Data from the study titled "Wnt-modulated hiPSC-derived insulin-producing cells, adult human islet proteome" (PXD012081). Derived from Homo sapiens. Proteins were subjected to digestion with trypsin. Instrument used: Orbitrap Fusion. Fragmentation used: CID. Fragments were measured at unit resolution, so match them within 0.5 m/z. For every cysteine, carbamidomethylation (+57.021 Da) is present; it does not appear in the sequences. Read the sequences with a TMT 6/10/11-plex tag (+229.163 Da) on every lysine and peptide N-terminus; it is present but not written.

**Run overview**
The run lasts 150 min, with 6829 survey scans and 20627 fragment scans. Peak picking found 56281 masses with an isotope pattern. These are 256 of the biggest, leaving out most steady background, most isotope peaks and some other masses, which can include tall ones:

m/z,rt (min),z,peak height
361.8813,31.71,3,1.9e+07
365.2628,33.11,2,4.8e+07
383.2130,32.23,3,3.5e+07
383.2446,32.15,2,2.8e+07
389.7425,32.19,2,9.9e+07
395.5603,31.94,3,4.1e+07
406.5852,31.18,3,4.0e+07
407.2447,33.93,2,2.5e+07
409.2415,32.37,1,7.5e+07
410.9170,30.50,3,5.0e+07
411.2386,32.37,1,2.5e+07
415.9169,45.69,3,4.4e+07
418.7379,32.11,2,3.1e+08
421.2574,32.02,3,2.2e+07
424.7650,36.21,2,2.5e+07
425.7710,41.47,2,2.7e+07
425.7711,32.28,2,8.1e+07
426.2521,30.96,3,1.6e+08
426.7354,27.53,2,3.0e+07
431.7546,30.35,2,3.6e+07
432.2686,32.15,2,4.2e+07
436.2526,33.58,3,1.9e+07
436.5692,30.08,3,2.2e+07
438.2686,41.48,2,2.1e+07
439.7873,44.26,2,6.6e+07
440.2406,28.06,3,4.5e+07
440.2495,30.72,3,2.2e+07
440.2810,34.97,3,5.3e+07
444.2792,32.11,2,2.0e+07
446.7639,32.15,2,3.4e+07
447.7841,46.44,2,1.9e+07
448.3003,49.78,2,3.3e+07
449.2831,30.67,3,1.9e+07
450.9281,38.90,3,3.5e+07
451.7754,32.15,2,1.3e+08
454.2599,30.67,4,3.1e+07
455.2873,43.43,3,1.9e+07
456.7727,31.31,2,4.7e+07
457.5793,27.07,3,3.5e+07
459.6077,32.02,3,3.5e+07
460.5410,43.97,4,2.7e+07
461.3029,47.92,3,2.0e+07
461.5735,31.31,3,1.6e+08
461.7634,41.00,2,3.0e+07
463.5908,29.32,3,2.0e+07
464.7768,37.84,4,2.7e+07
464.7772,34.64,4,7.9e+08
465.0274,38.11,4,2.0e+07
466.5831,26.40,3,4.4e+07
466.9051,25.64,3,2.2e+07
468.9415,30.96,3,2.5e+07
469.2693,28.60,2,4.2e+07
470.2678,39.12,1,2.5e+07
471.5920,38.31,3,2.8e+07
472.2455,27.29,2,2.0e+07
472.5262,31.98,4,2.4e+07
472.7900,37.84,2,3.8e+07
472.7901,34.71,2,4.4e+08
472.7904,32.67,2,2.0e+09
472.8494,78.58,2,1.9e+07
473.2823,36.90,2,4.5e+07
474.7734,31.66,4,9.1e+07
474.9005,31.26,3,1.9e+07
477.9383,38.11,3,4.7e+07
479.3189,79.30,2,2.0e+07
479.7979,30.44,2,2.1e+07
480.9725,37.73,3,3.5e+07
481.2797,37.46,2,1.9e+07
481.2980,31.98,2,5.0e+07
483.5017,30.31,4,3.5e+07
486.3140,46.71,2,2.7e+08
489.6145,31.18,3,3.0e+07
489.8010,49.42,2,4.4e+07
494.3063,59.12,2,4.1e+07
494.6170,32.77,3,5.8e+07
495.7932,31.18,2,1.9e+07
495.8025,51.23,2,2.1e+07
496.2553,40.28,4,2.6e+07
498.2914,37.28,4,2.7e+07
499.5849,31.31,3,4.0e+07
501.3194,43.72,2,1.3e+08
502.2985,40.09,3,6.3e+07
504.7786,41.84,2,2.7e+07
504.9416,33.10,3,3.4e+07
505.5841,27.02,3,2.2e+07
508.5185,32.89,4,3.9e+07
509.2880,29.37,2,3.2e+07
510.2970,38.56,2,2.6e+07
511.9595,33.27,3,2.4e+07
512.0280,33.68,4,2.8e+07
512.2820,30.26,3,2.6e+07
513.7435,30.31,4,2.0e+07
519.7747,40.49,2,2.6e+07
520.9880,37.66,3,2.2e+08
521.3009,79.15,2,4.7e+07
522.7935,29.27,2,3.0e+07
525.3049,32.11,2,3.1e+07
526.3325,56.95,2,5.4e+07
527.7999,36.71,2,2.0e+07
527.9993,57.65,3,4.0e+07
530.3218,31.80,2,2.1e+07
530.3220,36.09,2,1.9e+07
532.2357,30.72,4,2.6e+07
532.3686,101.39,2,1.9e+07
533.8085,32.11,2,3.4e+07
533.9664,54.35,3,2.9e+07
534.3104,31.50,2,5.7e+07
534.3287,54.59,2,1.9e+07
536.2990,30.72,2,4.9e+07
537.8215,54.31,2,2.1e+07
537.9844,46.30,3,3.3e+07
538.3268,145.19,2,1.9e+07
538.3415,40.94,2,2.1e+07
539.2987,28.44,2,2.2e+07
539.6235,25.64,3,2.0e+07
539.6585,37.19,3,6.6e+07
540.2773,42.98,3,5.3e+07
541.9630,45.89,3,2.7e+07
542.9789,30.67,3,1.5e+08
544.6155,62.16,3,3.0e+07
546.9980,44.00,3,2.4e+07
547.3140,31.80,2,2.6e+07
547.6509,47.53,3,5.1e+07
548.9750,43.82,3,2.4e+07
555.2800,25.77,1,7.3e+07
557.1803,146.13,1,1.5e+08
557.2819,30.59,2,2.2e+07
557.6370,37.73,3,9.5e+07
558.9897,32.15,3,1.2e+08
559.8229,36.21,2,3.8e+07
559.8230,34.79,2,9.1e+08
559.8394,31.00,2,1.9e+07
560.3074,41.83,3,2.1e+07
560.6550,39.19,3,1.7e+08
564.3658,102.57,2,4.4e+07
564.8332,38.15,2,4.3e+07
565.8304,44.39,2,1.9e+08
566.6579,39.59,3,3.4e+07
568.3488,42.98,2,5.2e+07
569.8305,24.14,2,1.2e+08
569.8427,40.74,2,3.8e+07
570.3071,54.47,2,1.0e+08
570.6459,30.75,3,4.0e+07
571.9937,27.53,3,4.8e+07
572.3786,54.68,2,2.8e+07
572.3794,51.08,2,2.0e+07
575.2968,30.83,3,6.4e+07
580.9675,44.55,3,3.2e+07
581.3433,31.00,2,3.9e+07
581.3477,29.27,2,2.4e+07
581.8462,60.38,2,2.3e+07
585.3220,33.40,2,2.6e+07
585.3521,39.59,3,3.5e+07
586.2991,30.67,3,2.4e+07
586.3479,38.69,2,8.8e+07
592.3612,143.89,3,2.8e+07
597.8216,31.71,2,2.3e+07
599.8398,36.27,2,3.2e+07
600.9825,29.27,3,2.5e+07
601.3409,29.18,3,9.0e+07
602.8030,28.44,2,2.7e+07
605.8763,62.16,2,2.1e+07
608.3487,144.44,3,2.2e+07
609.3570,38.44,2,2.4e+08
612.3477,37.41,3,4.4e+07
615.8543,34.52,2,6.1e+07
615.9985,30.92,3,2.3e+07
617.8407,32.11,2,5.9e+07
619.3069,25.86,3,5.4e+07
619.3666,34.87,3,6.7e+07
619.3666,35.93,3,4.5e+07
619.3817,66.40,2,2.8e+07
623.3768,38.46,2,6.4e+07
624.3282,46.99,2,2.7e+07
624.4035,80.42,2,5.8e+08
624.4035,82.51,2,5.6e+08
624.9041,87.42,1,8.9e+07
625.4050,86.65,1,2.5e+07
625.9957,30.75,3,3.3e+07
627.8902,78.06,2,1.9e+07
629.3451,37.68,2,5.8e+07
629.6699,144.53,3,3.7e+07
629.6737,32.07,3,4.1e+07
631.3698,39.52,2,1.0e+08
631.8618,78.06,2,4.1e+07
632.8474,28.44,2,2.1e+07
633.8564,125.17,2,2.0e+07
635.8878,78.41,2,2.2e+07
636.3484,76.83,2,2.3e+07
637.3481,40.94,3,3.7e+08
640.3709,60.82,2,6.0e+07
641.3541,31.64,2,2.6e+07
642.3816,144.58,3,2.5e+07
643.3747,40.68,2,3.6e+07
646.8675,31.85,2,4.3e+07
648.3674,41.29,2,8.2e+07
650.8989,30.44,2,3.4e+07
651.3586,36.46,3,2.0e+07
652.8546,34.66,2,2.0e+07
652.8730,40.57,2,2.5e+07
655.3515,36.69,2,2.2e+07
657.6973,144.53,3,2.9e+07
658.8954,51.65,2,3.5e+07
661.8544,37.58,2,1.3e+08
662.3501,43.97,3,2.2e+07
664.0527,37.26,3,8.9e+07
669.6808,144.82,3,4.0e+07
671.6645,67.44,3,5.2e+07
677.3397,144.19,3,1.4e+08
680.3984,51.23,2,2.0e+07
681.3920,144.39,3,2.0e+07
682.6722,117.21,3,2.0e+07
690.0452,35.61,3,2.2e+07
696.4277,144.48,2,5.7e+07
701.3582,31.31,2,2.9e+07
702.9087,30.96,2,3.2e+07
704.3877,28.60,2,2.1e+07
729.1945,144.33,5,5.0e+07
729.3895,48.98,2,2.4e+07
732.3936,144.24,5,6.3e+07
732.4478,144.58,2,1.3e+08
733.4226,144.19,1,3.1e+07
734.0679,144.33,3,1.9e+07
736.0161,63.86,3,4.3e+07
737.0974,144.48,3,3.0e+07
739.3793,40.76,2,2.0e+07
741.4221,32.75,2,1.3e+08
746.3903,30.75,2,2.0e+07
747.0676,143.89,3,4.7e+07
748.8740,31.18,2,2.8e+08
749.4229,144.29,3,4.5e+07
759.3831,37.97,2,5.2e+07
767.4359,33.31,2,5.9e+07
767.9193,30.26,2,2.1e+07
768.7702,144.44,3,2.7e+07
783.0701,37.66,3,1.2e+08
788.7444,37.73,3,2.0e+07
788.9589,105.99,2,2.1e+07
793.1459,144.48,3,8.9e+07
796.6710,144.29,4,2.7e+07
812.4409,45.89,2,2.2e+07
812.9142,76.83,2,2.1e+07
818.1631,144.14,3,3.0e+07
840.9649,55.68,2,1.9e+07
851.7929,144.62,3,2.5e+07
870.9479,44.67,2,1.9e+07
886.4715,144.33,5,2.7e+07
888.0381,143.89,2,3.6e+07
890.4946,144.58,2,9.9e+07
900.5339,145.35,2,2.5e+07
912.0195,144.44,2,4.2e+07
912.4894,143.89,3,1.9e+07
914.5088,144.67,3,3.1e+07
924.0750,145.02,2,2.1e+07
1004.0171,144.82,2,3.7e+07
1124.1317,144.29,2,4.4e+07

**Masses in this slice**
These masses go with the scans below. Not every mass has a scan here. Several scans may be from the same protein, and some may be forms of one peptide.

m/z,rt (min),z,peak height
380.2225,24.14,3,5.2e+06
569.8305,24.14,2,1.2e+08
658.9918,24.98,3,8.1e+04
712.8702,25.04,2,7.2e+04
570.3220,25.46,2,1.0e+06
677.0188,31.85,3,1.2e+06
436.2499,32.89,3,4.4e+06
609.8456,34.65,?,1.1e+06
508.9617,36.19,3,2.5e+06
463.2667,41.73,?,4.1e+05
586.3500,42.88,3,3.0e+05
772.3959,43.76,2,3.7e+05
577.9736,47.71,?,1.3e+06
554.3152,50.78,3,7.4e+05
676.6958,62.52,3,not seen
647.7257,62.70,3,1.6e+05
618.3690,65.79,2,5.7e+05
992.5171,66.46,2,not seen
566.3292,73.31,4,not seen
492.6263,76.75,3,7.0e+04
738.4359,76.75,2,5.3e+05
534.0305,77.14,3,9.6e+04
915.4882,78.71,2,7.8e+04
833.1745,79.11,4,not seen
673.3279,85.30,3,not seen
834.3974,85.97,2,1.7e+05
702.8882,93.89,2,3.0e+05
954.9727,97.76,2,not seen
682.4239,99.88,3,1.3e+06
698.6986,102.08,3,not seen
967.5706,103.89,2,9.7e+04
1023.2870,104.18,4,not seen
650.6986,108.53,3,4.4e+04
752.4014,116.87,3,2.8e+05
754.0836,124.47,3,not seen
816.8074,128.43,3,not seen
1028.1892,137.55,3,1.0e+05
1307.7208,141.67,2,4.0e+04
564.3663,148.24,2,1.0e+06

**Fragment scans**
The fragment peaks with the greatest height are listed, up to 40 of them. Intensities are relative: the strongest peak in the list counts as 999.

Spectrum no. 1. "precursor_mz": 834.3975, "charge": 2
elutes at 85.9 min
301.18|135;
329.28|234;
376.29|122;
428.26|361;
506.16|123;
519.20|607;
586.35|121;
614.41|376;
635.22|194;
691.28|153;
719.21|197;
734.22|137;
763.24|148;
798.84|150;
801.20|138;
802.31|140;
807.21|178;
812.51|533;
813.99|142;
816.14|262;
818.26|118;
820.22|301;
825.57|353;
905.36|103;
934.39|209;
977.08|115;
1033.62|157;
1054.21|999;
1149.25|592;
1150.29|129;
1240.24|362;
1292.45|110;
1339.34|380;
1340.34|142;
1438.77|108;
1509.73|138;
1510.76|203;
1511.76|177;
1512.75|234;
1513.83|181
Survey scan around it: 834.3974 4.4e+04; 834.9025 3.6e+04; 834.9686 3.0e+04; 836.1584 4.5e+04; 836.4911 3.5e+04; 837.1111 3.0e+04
Annotation: 519.20 -> y4, 1054.21 -> y8, 1240.24 -> y9, 1339.34 -> y10, 329.28 -> b1, 428.26 -> b2, 614.41 -> b3, 1149.25 -> b7, 301.18 -> a1, 586.35 -> a3, 825.57 -> parent-H2O(2+), 1150.29 -> b7 iso1, 1340.34 -> y10 iso1
Candidate: VVWPCYDSCPR (good)

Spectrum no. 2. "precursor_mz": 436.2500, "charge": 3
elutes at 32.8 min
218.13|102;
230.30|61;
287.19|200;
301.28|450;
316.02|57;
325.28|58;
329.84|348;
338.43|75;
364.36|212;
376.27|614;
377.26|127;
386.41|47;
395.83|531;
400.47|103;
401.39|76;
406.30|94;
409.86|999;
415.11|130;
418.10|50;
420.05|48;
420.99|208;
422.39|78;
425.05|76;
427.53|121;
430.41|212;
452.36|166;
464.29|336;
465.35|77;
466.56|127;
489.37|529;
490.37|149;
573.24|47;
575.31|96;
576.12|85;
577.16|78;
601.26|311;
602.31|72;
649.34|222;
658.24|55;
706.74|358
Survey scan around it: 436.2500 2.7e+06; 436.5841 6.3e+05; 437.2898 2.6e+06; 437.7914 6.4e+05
Annotation: 376.27 -> y1, 489.37 -> y2, 649.34 -> y3, 422.39 -> y5(2+), 464.29 -> b2, 601.26 -> b3, 301.28 -> b3(2+), 658.24 -> b4, 329.84 -> b4(2+), 409.86 -> b5(2+), 466.56 -> b6(2+), 430.41 -> parent-H2O(3+), 377.26 -> y1 iso1, 465.35 -> b2 iso1, 490.37 -> y2 iso1, 602.31 -> b3 iso1
Candidate: SFHGCIK (firm)

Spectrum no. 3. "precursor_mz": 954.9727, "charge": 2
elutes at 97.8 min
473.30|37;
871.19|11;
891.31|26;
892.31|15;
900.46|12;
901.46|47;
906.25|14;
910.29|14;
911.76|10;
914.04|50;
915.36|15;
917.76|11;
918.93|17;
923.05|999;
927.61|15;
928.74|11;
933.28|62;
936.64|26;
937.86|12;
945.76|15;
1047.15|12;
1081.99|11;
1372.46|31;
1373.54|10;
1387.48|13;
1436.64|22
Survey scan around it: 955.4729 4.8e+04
Annotation: 1436.64 -> y12, 473.30 -> b3, 901.46 -> b7-NH3
Candidate: AGDMENAENILTVM[+15.9949]R (tentative)

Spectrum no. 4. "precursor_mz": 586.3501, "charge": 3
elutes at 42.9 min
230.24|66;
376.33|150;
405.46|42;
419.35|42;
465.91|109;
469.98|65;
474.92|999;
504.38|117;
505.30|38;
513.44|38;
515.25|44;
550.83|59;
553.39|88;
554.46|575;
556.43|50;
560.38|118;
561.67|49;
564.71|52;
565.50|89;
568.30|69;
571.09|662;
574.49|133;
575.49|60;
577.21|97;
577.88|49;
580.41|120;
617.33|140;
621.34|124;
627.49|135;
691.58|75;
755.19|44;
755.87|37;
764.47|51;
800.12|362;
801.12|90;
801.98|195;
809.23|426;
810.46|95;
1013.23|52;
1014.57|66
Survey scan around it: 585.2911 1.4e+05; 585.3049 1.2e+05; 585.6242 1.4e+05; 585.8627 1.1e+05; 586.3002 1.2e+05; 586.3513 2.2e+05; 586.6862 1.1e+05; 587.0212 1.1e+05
Annotation: 376.33 -> y1, 504.38 -> y2, 617.33 -> y3, 419.35 -> b3(2+), 469.98 -> b4(2+), 513.44 -> b5(2+), 571.09 -> b6(2+), 627.49 -> b7(2+), 691.58 -> b8(2+), 580.41 -> parent-H2O(3+), 505.30 -> y2 iso1
Candidate: KSYTSDLQK (firm)

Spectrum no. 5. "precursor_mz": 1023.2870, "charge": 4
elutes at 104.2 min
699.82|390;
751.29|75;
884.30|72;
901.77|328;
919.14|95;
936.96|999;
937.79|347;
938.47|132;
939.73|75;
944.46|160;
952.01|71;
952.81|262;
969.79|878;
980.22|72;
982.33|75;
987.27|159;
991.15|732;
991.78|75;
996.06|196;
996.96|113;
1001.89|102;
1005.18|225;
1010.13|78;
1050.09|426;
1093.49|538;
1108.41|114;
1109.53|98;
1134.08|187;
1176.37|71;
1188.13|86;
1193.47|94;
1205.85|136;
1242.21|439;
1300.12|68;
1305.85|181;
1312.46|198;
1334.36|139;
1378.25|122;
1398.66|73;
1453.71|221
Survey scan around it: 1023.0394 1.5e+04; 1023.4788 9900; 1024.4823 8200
Annotation: 1334.36 -> y12, 952.81 -> y18(2+), 996.06 -> y19(2+), 1108.41 -> y21(2+), 699.82 -> b9(2+), 901.77 -> b13(2+), 936.96 -> b14(2+), 1050.09 -> b16(2+), 1093.49 -> b17(2+), 1205.85 -> b19(2+), 1312.46 -> b22(2+), 1378.25 -> b23(2+)
Candidate: ISQSAPVKQPPPLAPQSPQGGVMGGSNSNQQQQMR with an M+2 precursor (tentative)

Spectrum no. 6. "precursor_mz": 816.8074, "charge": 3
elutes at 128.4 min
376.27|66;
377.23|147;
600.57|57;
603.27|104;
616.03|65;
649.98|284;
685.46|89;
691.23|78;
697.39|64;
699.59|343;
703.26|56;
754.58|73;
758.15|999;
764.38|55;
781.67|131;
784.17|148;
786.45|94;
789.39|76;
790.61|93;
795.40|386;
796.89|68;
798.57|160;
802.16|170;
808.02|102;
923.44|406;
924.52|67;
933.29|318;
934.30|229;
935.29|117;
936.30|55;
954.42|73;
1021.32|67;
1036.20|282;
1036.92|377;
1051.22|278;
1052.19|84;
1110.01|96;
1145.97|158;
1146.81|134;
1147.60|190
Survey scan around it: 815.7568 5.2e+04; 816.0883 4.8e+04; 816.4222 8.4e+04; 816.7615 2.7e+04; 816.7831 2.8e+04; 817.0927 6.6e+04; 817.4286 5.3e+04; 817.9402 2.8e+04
Annotation: 376.27 -> y1, 697.39 -> y4, 954.42 -> y6, 754.58 -> y9(2+), 616.03 -> y13(3+), 377.23 -> b1, 603.27 -> b3, 649.98 -> b8(2+), 699.59 -> b9(2+), 802.16 -> y10-H2O(2+), 923.44 -> y13(2+) or b7-H2O, 1036.92 -> y15(2+) or b15(2+)
Candidate: FPEPGAIKVPEQGYTK (firm)

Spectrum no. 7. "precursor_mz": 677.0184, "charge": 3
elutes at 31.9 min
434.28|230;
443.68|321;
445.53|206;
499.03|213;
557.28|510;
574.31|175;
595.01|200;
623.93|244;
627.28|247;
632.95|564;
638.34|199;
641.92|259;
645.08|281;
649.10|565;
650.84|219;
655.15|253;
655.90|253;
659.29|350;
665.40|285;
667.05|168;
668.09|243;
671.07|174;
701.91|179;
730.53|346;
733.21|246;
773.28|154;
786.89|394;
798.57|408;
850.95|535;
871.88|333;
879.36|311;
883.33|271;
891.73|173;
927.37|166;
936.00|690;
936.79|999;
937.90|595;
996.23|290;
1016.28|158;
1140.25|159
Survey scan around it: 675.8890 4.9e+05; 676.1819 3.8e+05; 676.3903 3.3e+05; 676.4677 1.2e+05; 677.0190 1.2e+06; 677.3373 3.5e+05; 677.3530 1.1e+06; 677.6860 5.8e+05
Annotation: 627.28 -> y6, 883.33 -> y9, 996.23 -> y10, 499.03 -> y10(2+), 1140.25 -> y12, 649.10 -> y13(2+), 798.57 -> y16(2+), 871.88 -> y17(2+), 434.28 -> b2, 733.21 -> b5, 701.91 -> b12(2+), 730.53 -> b13(2+), 786.89 -> b14(2+), 850.95 -> b15(2+), 879.36 -> b16(2+), 1016.28 -> b8-NH3, 671.07 -> parent-H2O(3+)
Candidate: GFP[+15.9949]GERGSP[+15.9949]GAQGLQGPR (fair)

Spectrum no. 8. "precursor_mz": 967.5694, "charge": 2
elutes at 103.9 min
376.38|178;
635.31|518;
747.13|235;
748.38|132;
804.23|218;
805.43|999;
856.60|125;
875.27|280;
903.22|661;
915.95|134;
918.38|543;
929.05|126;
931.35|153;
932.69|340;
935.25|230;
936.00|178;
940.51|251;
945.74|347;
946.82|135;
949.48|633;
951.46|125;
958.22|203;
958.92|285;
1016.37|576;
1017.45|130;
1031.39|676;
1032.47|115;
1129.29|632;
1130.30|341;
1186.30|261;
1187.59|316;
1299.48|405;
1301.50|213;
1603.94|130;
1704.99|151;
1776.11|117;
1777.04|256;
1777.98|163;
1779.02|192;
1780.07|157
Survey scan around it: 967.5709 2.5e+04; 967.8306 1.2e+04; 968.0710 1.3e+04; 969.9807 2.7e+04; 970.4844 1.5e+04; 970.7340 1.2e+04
Annotation: 635.31 -> y4, 748.38 -> y5, 805.43 -> y6, 918.38 -> y7, 1031.39 -> y8, 1187.59 -> y10, 1301.50 -> y11, 1603.94 -> y14, 747.13 -> b5, 804.23 -> b6, 903.22 -> b7, 1016.37 -> b8, 1129.29 -> b9, 1186.30 -> b10, 1299.48 -> b11, 875.27 -> a7, 958.22 -> parent-H2O(2+), 1017.45 -> b8 iso1, 1032.47 -> y8 iso1
Candidate: TSSQNGVLLGISTAK (firm)

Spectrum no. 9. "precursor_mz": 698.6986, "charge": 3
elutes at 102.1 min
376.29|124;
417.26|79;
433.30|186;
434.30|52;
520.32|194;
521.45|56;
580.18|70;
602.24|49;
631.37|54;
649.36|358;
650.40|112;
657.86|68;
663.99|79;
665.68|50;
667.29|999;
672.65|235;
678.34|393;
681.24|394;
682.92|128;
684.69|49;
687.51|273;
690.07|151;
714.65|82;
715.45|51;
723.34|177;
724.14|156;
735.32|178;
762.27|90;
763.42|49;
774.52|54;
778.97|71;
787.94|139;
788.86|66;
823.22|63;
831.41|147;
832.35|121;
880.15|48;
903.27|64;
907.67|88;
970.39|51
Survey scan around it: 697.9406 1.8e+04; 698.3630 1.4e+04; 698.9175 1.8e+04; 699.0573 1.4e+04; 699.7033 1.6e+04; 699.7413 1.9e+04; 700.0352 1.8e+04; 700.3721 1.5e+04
Annotation: 376.29 -> y1, 433.30 -> y2, 520.32 -> y3, 649.36 -> y4, 687.51 -> b4, 774.52 -> b5, 602.24 -> b9(2+), 667.29 -> b10(2+), 723.34 -> b11(2+), 787.94 -> b12(2+), 831.41 -> b13(2+), 631.37 -> y4-H2O, 657.86 -> b10-H2O(2+), 714.65 -> b11-H2O(2+), 778.97 -> b12-H2O(2+), 434.30 -> y2 iso1, 521.45 -> y3 iso1, 650.40 -> y4 iso1
Candidate: LACLSEEGNEIESGK (firm)

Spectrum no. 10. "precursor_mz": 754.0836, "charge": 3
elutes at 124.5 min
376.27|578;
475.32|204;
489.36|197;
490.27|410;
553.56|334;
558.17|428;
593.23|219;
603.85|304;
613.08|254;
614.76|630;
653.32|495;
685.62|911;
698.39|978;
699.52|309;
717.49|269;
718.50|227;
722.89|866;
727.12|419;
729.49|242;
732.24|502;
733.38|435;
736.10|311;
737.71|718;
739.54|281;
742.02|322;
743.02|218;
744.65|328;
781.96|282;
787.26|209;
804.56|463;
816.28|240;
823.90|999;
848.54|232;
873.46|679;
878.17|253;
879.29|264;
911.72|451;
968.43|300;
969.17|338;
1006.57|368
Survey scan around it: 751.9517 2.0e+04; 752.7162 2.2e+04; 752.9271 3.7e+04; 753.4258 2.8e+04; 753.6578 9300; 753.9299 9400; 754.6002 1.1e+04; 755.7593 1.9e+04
Annotation: 376.27 -> y1, 490.27 -> y2, 653.32 -> y3, 816.28 -> y4, 873.46 -> y5, 781.96 -> y11(2+), 698.39 -> b5, 613.08 -> b10(2+), 722.89 -> b12(2+), 804.56 -> b13(2+), 603.85 -> b10-H2O(2+), 699.52 -> b5 iso1
Candidate: QAGIVPNTITYGYYNK (good)

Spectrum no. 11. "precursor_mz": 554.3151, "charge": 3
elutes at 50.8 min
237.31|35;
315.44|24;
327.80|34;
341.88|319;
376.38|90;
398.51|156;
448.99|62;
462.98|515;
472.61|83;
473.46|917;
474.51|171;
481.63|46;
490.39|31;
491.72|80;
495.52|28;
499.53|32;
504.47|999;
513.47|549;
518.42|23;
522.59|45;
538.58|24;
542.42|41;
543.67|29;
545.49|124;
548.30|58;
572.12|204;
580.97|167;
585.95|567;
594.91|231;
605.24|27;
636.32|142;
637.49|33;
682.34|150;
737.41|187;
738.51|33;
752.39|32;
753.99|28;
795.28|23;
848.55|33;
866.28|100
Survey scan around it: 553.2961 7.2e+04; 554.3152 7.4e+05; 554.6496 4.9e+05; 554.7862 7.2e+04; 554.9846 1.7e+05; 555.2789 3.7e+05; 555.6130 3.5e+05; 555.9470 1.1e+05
Annotation: 376.38 -> y1, 473.46 -> y2, 237.31 -> y2(2+), 636.32 -> y3, 737.41 -> y4, 866.28 -> y5, 490.39 -> y6(2+), 545.49 -> b3, 682.34 -> b4, 341.88 -> b4(2+), 795.28 -> b5, 398.51 -> b5(2+), 462.98 -> b6(2+), 513.47 -> b7(2+), 594.91 -> b8(2+), 504.47 -> b7-H2O(2+), 585.95 -> b8-H2O(2+), 474.51 -> y2 iso1, 637.49 -> y3 iso1, 738.51 -> y4 iso1
Candidate: ESVHLETYPK (firm)

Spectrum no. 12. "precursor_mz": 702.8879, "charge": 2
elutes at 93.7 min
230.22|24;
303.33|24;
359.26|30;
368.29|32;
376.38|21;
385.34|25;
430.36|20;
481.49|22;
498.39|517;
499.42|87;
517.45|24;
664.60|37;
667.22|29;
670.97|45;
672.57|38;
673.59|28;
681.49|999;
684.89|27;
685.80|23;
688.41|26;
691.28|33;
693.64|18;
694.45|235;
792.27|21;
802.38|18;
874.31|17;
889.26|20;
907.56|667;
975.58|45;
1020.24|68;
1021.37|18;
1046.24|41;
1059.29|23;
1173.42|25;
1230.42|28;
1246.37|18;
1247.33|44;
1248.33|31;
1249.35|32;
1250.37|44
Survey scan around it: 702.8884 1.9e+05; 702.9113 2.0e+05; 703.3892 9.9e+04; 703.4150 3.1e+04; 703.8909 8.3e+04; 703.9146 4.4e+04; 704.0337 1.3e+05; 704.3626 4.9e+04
Annotation: 385.34 -> y3, 498.39 -> y4, 975.58 -> y8, 359.26 -> b1, 430.36 -> b2, 517.45 -> b3, 664.60 -> b4, 792.27 -> b5, 907.56 -> b6, 368.29 -> y3-NH3, 481.49 -> y4-NH3
Candidate: EASFQDLPLR (firm)

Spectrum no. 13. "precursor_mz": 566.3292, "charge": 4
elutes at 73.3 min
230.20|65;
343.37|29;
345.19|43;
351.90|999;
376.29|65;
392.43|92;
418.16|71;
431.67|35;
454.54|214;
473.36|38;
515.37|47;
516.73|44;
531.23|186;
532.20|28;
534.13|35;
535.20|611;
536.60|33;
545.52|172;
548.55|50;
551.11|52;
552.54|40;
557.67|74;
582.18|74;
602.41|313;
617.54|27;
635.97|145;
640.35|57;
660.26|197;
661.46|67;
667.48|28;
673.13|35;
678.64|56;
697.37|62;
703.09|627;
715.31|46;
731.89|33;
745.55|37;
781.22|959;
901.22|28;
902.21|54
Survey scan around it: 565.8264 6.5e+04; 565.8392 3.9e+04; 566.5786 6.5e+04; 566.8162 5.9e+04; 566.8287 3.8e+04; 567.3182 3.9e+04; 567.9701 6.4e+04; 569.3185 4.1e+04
Annotation: 376.29 -> y1, 351.90 -> y4(2+), 454.54 -> y8(3+), 535.20 -> y10(3+), 602.41 -> y12(3+), 345.19 -> b1, 660.26 -> b4, 781.22 -> b10(2+), 515.37 -> y2-NH3, 661.46 -> b4 iso1
Candidate: DISDIEGEKDGIRK (firm)

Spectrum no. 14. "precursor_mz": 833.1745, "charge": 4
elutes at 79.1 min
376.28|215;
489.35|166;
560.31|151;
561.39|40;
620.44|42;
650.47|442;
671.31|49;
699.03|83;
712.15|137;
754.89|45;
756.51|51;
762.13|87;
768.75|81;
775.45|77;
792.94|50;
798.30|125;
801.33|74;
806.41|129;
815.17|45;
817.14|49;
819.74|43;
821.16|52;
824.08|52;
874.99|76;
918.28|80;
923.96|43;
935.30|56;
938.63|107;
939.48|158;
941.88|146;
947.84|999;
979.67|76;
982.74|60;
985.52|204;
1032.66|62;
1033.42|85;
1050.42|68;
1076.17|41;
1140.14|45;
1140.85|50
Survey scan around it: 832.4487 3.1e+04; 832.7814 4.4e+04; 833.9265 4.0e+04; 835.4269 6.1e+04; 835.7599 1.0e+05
Annotation: 376.28 -> y1, 489.35 -> y2, 560.31 -> y3, 775.45 -> y5, 935.30 -> y6, 1050.42 -> y7, 650.47 -> b10(2+), 699.03 -> b11(2+), 874.99 -> b15(2+), 939.48 -> b16(2+), 982.74 -> b17(2+), 1140.85 -> b20(2+), 671.31 -> y4-NH3, 1033.42 -> y7-NH3 or b18(2+), 561.39 -> y3 iso1
Candidate: DLLPSGSRDEPPPASQSTSQDCSQALK (firm)

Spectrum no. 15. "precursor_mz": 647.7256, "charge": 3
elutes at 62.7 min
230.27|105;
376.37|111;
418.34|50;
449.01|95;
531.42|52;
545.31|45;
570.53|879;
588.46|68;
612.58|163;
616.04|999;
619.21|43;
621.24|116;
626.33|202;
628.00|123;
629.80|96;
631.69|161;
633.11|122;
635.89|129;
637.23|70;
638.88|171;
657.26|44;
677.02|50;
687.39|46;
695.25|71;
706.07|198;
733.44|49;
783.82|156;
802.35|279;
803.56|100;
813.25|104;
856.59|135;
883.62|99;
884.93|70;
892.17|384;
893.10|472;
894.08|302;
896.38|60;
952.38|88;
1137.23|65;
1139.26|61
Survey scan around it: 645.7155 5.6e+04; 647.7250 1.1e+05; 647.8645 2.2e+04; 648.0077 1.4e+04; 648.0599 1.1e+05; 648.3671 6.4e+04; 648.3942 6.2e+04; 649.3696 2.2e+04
Annotation: 376.37 -> y1, 733.44 -> y2, 896.38 -> y3, 449.01 -> y3(2+), 570.53 -> y6(2+), 628.00 -> y7(2+), 706.07 -> y9(2+), 813.25 -> y11(2+), 418.34 -> b2, 531.42 -> b3, 588.46 -> b4, 687.39 -> b5, 802.35 -> b6, 783.82 -> b11(2+)
Candidate: STIGVDGSVYKK (firm)

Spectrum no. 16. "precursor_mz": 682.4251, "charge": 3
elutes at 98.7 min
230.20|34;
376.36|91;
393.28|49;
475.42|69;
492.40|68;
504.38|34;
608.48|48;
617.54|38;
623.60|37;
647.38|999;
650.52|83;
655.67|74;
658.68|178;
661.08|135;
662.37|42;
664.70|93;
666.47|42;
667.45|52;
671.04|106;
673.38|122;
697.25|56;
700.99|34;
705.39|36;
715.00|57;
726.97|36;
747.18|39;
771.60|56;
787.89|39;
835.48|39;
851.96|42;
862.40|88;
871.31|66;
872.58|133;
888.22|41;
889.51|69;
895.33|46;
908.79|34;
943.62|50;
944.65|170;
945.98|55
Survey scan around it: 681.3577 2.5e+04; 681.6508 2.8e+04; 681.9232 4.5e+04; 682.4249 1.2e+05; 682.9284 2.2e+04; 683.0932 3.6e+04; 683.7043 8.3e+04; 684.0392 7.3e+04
Annotation: 376.36 -> y1, 504.38 -> y2, 617.54 -> y3, 787.89 -> y9(2+), 851.96 -> y10(2+), 658.68 -> b7(2+), 715.00 -> b8(2+), 771.60 -> b9(2+), 835.48 -> b10(2+), 673.38 -> y7(2+) or a4
Candidate: LQTEKQELLQK (firm)

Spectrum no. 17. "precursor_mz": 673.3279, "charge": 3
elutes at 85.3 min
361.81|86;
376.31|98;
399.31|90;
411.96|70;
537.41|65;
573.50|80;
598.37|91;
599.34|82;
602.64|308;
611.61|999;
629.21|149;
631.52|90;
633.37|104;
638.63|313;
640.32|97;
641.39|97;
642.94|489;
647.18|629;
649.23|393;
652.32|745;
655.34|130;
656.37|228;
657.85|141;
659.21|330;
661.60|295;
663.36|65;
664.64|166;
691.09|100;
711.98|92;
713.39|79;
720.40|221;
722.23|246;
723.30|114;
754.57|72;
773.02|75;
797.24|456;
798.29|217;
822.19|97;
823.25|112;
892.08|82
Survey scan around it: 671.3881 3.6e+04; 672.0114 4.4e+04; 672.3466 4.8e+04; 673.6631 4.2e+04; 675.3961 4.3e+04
Annotation: nothing assigned
Candidate: not identified

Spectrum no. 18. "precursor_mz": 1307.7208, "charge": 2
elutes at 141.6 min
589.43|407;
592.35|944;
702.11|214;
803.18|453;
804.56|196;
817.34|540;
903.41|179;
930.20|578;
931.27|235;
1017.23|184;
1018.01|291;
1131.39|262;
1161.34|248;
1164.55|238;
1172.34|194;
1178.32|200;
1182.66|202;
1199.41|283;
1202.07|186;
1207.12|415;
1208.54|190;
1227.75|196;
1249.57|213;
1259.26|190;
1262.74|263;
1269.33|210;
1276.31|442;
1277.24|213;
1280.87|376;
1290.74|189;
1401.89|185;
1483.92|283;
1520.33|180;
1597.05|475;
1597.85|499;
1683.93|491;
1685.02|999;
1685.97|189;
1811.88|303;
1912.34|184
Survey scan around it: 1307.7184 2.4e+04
Annotation: 589.43 -> y3, 1597.05 -> y12, 1683.93 -> y13, 592.35 -> b3, 817.34 -> b5
Candidate: AYQPQISSTNYNTLTLNVK with an M+1 precursor (good)

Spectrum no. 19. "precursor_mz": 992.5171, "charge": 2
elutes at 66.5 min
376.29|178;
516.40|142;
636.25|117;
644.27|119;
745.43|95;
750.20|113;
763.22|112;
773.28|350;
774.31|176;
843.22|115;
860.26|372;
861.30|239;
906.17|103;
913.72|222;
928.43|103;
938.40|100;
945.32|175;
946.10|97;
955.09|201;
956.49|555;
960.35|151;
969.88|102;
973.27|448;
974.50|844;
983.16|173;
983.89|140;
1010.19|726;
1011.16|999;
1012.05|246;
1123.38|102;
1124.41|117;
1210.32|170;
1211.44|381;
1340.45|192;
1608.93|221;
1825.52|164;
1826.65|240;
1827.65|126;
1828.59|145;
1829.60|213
Annotation: 376.29 -> y1, 636.25 -> y3, 750.20 -> y4, 1010.19 -> y6, 1123.38 -> y7, 1210.32 -> y8, 516.40 -> b3, 644.27 -> b4, 773.28 -> b5, 860.26 -> b6, 973.27 -> b7, 843.22 -> b6-NH3, 956.49 -> b7-NH3, 745.43 -> a5, 945.32 -> a7, 983.16 -> parent-H2O(2+), 983.89 -> parent-NH3(2+), 774.31 -> b5 iso1, 861.30 -> b6 iso1
Candidate: SAQQESLPYNMEK with an M+1 precursor (firm)

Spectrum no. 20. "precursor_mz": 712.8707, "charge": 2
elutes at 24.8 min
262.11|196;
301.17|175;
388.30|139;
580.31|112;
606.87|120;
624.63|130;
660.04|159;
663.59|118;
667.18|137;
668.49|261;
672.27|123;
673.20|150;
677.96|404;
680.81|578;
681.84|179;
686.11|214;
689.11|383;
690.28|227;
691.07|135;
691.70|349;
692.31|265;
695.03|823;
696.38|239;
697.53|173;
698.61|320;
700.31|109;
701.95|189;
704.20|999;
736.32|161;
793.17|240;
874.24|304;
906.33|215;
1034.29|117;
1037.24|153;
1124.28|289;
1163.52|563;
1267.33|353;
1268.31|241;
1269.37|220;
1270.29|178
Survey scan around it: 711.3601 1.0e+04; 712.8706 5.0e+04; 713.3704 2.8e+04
Annotation: 262.11 -> y2, 689.11 -> y6, 874.24 -> y8, 1037.24 -> y9, 1124.28 -> y10, 301.17 -> b1, 388.30 -> b2, 736.32 -> b5, 793.17 -> b6, 906.33 -> b7, 1034.29 -> b8, 1163.52 -> b9, 672.27 -> y6-NH3, 580.31 -> a4, 690.28 -> y6 iso1
Candidate: ASYGQGLQQ[+0.9840]SR (good)

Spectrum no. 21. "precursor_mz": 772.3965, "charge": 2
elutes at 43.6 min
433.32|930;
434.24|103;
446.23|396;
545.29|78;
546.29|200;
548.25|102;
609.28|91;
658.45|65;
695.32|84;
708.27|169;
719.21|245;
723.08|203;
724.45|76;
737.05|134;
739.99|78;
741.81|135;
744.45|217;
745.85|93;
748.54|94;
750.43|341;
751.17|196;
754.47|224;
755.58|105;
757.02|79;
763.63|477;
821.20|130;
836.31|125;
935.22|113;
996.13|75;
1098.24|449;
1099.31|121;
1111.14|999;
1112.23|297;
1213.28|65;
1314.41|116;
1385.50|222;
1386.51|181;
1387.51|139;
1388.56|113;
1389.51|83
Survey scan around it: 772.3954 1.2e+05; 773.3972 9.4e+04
Annotation: 433.32 -> y2, 548.25 -> y3, 708.27 -> y4, 821.20 -> y5, 935.22 -> y6, 1098.24 -> y7, 1213.28 -> y8, 446.23 -> b2, 609.28 -> b3, 723.08 -> b4, 836.31 -> b5, 996.13 -> b6, 1111.14 -> b7, 763.63 -> parent-H2O(2+), 434.24 -> y2 iso1, 1099.31 -> y7 iso1, 1112.23 -> b7 iso1
Candidate: TDYNLCN[+0.9840]GK (firm)

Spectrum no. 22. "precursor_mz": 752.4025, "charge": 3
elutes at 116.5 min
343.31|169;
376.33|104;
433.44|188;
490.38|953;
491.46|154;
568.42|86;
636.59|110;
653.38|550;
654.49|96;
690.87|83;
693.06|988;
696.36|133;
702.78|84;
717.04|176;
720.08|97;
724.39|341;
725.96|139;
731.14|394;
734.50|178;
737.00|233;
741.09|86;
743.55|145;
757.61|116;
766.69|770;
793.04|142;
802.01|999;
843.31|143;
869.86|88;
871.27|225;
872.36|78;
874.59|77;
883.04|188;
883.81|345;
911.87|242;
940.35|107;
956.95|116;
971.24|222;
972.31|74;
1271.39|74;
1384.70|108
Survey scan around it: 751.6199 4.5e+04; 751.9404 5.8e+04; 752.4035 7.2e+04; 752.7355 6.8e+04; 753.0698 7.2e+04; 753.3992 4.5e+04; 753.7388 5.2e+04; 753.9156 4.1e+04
Annotation: 376.33 -> y1, 433.44 -> y2, 490.38 -> y3, 653.38 -> y4, 724.39 -> y5, 871.27 -> y6, 956.95 -> y15(2+), 343.31 -> b1, 568.42 -> b3, 696.36 -> b4, 843.31 -> b5, 1271.39 -> b9, 636.59 -> b9(2+), 1384.70 -> b10, 693.06 -> b10(2+), 766.69 -> b11(2+), 802.01 -> b12(2+), 883.81 -> b13(2+), 911.87 -> b14(2+), 940.35 -> b15(2+), 757.61 -> b11-H2O(2+), 793.04 -> b12-H2O(2+), 874.59 -> b13-H2O(2+), 491.46 -> y3 iso1, 654.49 -> y4 iso1, 872.36 -> y6 iso1
Candidate: LPQQFQGDQLM[+15.9949]AYGGK (firm)

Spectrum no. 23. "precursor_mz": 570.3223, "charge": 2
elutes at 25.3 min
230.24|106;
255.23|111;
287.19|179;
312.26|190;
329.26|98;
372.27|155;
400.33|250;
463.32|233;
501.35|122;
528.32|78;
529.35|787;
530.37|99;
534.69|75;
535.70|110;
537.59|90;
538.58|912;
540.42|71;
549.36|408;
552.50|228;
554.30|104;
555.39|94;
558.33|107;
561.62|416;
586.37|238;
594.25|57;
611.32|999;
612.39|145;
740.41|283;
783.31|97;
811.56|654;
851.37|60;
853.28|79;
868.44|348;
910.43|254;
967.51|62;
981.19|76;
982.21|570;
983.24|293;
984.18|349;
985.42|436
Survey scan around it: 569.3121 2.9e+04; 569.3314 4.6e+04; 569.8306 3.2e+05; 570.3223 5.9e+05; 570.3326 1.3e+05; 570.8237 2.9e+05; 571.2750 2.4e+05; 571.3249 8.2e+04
Annotation: 329.26 -> y3, 554.30 -> y5, 611.32 -> y6, 740.41 -> y7, 287.19 -> b1, 400.33 -> b2, 529.35 -> b3, 586.37 -> b4, 811.56 -> b6, 868.44 -> b7, 255.23 -> y2-NH3, 312.26 -> y3-NH3, 594.25 -> y6-NH3, 851.37 -> b7-NH3, 372.27 -> a2, 501.35 -> a3, 558.33 -> a4, 561.62 -> parent-H2O(2+), 530.37 -> b3 iso1, 612.39 -> y6 iso1
Candidate: GIQ[+0.9840]GPQGPR (firm)

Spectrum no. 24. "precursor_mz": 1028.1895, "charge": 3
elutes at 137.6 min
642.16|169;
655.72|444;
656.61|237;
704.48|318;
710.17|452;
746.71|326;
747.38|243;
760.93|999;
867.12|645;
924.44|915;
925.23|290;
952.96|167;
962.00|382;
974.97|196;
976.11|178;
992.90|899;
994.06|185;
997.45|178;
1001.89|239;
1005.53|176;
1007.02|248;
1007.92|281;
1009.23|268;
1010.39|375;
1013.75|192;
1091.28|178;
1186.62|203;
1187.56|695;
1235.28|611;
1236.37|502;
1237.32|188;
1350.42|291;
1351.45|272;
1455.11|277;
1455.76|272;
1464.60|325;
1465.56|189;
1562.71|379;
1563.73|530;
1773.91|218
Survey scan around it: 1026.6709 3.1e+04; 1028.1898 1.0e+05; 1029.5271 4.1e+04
Annotation: 1235.28 -> y10, 1350.42 -> y11, 1562.71 -> y13, 1187.56 -> y18(2+), 710.17 -> b4, 655.72 -> b7(2+), 704.48 -> b8(2+), 760.93 -> b9(2+), 867.12 -> b11(2+), 924.44 -> b12(2+), 952.96 -> b13(2+), 1009.23 -> b14(2+), 1091.28 -> b15(2+), 1455.11 -> b21(2+), 1236.37 -> y10 iso1, 1351.45 -> y11 iso1
Candidate: YTTDNKEPIPDDGIYWQANLDR (firm)

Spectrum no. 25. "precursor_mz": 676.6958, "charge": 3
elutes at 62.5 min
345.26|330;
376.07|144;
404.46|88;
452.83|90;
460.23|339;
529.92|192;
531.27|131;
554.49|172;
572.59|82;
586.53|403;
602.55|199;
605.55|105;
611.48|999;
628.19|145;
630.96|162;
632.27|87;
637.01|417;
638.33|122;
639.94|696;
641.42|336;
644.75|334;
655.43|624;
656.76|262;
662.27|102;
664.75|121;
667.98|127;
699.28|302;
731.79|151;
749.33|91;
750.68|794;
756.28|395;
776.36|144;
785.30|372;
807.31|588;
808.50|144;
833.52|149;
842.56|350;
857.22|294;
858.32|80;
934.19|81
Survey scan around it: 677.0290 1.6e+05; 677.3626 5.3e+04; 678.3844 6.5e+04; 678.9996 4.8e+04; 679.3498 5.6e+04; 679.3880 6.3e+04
Annotation: 345.26 -> y3, 531.27 -> y5, 699.28 -> y7, 756.28 -> y8, 857.22 -> y9, 611.48 -> y13(2+), 639.94 -> y14(2+), 807.31 -> b7, 529.92 -> b10(2+), 586.53 -> b11(2+), 637.01 -> b12(2+), 749.33 -> b15(2+), 842.56 -> b17(2+), 630.96 -> y14-H2O(2+), 833.52 -> b17-H2O(2+), 602.55 -> y6 or y13-H2O(2+), 808.50 -> b7 iso1, 858.32 -> y9 iso1
Candidate: GPP[+15.9949]GPVGPPGLTGPAGEP[+15.9949]GR (speculative)

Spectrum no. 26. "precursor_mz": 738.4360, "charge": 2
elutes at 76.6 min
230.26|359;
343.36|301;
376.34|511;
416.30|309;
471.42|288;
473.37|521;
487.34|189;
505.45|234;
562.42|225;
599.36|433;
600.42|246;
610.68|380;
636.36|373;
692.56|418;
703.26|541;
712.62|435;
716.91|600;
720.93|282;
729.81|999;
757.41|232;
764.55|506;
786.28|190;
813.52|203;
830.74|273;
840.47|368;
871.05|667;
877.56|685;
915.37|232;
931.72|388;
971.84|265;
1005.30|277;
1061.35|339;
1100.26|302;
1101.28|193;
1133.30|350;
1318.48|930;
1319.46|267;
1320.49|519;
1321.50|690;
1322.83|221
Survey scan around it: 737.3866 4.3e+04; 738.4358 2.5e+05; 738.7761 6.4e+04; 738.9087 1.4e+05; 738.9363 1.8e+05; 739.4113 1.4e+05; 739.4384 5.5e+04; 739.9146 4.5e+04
Annotation: 376.34 -> y1, 505.45 -> y2, 636.36 -> y3, 764.55 -> y4, 877.56 -> y5, 343.36 -> b1, 471.42 -> b2, 599.36 -> b3, 712.62 -> b4, 840.47 -> b5, 971.84 -> b6, 487.34 -> y2-H2O, 729.81 -> parent-H2O(2+)
Candidate: LQQLQMEK (firm)

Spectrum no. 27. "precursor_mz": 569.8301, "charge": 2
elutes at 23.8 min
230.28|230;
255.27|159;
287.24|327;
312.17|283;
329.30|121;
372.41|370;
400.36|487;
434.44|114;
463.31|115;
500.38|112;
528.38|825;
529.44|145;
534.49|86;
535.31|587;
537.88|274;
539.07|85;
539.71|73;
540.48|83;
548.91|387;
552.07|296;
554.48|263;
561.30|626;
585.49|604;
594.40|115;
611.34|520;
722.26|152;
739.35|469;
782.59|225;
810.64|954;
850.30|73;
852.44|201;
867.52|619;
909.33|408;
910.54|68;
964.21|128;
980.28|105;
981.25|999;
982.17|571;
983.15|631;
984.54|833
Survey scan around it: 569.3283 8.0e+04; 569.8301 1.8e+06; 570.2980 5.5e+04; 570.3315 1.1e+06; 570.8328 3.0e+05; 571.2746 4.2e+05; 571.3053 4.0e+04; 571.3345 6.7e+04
Compared with scan 23, the neutral mass is about 0.98 Da lighter. Shared peaks include scan 23's b1, b2, y3, y5 and y6.
Annotation: 329.30 -> y3, 554.48 -> y5, 611.34 -> y6, 739.35 -> y7, 852.44 -> y8, 287.24 -> b1, 400.36 -> b2, 528.38 -> b3, 585.49 -> b4, 810.64 -> b6, 867.52 -> b7, 255.27 -> y2-NH3, 312.17 -> y3-NH3, 594.40 -> y6-NH3, 850.30 -> b7-NH3, 372.41 -> a2, 500.38 -> a3, 782.59 -> a6, 561.30 -> parent-H2O(2+), 529.44 -> b3 iso1
Candidate: GIQGPQGPR (firm)

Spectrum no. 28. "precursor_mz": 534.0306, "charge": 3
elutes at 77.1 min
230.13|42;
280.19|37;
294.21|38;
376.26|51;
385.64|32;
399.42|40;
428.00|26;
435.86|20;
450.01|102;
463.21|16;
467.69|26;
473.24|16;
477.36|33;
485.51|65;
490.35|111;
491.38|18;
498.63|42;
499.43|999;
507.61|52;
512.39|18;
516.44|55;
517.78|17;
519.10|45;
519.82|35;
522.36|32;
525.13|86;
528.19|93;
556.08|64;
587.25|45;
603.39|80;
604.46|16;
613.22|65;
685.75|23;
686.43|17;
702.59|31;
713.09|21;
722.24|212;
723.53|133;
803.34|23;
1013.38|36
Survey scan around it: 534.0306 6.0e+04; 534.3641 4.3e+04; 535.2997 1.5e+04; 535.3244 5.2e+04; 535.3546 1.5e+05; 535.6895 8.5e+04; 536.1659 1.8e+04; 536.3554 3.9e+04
Annotation: 376.26 -> y1, 490.35 -> y2, 603.39 -> y3, 702.59 -> y4, 507.61 -> y7(2+), 294.21 -> b1(2+), 399.42 -> b3(2+), 499.43 -> b5(2+), 556.08 -> b6(2+), 450.01 -> b4(2+) or y6-H2O(2+), 528.19 -> parent-H2O(3+), 491.38 -> y2 iso1, 604.46 -> y3 iso1
Candidate: KPLTVLNK (firm)

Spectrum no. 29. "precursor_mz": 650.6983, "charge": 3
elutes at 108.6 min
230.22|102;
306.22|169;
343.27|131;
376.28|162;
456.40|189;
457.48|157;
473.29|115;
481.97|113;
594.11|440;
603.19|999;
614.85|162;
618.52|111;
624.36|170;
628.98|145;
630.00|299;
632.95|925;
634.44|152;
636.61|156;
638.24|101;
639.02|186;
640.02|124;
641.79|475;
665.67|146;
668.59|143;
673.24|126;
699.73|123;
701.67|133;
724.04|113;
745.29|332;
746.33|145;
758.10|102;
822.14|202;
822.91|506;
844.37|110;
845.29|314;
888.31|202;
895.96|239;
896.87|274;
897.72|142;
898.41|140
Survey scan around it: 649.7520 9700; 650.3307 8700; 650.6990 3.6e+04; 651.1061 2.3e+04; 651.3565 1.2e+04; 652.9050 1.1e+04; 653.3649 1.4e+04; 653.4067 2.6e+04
Annotation: 306.22 -> y2, 481.97 -> y6(2+), 603.19 -> y8(2+), 745.29 -> b5, 673.24 -> b8(2+), 701.67 -> b9(2+), 758.10 -> b10(2+), 822.91 -> b11(2+), 888.31 -> b12(2+), 746.33 -> b5 iso1
Candidate: ASELDLEKGLEMR with an M+1 precursor (firm)

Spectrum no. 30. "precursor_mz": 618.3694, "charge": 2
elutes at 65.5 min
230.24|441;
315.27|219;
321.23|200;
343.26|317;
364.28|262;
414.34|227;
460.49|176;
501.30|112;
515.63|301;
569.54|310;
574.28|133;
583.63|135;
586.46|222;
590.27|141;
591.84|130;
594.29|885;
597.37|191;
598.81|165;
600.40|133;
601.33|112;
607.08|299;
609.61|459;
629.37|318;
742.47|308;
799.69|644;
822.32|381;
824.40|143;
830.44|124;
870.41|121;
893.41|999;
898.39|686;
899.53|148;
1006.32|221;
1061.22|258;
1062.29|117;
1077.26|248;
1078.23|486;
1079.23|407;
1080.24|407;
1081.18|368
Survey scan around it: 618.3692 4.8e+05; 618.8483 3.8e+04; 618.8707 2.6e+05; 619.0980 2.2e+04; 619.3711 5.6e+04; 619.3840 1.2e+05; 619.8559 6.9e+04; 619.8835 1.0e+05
Annotation: 607.08 -> y5, 822.32 -> y7, 893.41 -> y8, 343.26 -> b1, 414.34 -> b2, 501.30 -> b3, 629.37 -> b4, 742.47 -> b5, 799.69 -> b6, 898.39 -> b7, 321.23 -> y2-NH3, 590.27 -> y5-NH3, 315.27 -> a1, 609.61 -> parent-H2O(2+), 899.53 -> b7 iso1
Candidate: LASQLGVYR (firm)

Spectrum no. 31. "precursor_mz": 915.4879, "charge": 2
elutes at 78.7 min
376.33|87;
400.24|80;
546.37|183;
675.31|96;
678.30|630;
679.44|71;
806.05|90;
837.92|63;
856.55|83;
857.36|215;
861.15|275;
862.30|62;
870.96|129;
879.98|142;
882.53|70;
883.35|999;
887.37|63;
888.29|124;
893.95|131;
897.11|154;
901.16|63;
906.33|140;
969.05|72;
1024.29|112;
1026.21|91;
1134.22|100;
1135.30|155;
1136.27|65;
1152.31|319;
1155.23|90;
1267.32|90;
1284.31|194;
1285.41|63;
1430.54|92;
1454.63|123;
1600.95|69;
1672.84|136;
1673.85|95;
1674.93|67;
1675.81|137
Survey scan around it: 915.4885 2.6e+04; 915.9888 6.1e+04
Annotation: 546.37 -> y3, 675.31 -> y4, 861.15 -> y6, 1024.29 -> y7, 1152.31 -> y8, 1430.54 -> y10, 400.24 -> b2, 678.30 -> b4, 806.05 -> b5, 969.05 -> b6, 1026.21 -> b7, 1155.23 -> b8, 1284.31 -> b9, 1454.63 -> b11, 1134.22 -> y8-H2O, 1135.30 -> y8-NH3, 1267.32 -> y9 or b9-NH3, 906.33 -> parent-H2O(2+), 679.44 -> b4 iso1, 862.30 -> y6 iso1, 1136.27 -> y8-NH3 iso1, 1285.41 -> b9 iso1
Candidate: GLYDQYGEEGLK (firm)

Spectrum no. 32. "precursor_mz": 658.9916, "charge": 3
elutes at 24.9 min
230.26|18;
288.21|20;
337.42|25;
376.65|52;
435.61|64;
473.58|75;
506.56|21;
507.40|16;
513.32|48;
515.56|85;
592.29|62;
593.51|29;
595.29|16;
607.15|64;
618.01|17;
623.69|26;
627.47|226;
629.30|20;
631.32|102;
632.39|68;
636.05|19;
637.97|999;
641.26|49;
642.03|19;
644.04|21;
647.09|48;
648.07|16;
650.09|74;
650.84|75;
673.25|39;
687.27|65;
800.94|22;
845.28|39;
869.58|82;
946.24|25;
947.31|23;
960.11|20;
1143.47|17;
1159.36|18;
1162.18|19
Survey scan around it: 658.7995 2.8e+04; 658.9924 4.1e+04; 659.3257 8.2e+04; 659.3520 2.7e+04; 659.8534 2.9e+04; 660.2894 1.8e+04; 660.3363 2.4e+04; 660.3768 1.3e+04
Annotation: 513.32 -> y2, 673.25 -> y3, 337.42 -> y3(2+), 869.58 -> y5, 515.56 -> y6(2+), 644.04 -> y8(2+), 592.29 -> b3, 946.24 -> b6
Candidate: SQM[+15.9949]PQECPVCHK (good)

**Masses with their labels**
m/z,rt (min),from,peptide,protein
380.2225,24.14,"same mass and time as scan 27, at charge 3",GIQGPQGPR,COL2A1
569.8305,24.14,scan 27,GIQGPQGPR,COL2A1
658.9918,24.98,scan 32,SQM[+15.9949]PQECPVCHK,ZBTB7B
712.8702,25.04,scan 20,ASYGQGLQQ[+0.9840]SR,LAMA1
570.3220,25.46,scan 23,GIQ[+0.9840]GPQGPR,COL2A1
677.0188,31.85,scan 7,GFP[+15.9949]GERGSP[+15.9949]GAQGLQGPR (uncertain),"COL2A1, if the peptide is right"
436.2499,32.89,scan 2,SFHGCIK,LAMA1
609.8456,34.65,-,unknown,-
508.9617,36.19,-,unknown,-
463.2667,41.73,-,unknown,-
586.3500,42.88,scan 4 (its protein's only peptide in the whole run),KSYTSDLQK,LMO7 (rests on one peptide)
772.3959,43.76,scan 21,TDYNLCN[+0.9840]GK,CADPS
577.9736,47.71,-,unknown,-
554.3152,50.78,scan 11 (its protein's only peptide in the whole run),ESVHLETYPK,SIN3A (rests on one peptide)
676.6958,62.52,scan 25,GPP[+15.9949]GPVGPPGLTGPAGEP[+15.9949]GR (only a guess),"COL2A1, if the peptide is right"
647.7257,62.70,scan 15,STIGVDGSVYKK,HK2
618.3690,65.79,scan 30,LASQLGVYR,BCR
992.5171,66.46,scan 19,SAQQESLPYNMEK with an M+1 precursor,MIA3
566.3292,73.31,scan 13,DISDIEGEKDGIRK,HK2
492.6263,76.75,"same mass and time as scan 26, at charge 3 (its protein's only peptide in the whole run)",LQQLQMEK,YAP1 (rests on one peptide)
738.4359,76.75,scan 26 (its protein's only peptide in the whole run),LQQLQMEK,YAP1 (rests on one peptide)
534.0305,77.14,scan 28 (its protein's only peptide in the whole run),KPLTVLNK,PLK1 (rests on one peptide)
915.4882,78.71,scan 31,GLYDQYGEEGLK,DNAJB5
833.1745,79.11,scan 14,DLLPSGSRDEPPPASQSTSQDCSQALK,MIA3
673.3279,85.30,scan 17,unknown,-
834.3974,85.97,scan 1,VVWPCYDSCPR,SBF1
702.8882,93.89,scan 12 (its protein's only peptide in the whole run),EASFQDLPLR,CECR2 (rests on one peptide)
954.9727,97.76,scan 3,AGDMENAENILTVM[+15.9949]R (uncertain),"LRPPRC, if the peptide is right"
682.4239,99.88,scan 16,LQTEKQELLQK,USO1
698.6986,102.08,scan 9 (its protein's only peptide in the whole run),LACLSEEGNEIESGK,DIS3 (rests on one peptide)
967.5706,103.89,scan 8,TSSQNGVLLGISTAK,LAMA1
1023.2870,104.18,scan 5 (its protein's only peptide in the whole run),ISQSAPVKQPPPLAPQSPQGGVMGGSNSNQQQQMR with an M+2 precursor (uncertain),"YAP1, if the peptide is right (rests on one peptide)"
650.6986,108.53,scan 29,ASELDLEKGLEMR with an M+1 precursor,BCR
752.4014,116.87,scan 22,LPQQFQGDQLM[+15.9949]AYGGK,LAMA1
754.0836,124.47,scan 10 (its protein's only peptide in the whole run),QAGIVPNTITYGYYNK,DENND4B (rests on one peptide)
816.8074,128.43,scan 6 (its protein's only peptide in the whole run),FPEPGAIKVPEQGYTK,SPRR3 (rests on one peptide)
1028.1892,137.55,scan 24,YTTDNKEPIPDDGIYWQANLDR,POLR3C
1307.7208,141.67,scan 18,AYQPQISSTNYNTLTLNVK with an M+1 precursor,LAMA1
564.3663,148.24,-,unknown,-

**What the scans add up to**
- Scans 2, 8, 18, 20 and 22: 5 peptides of Laminin subunit alpha-1 (LAMA1, P25391). These scans cover residues 1221-1236, 1324-1334, 2129-2147, 2642-2648 and 2922-2936 of its 3075 residues.
- Scans 13 and 15: 2 peptides of Hexokinase-2 (HK2, P52789). These scans cover residues 338-351 and 408-419 of its 917 residues.
- Scans 14 and 19: 2 peptides of Transport and Golgi organization protein 1 homolog (MIA3, Q5JRA6). These scans cover residues 961-973 and 1878-1904 of its 1907 residues.
- Scans 29 and 30: 2 peptides of Breakpoint cluster region protein (BCR, P11274). These scans cover residues 487-499 and 584-592 of its 1271 residues.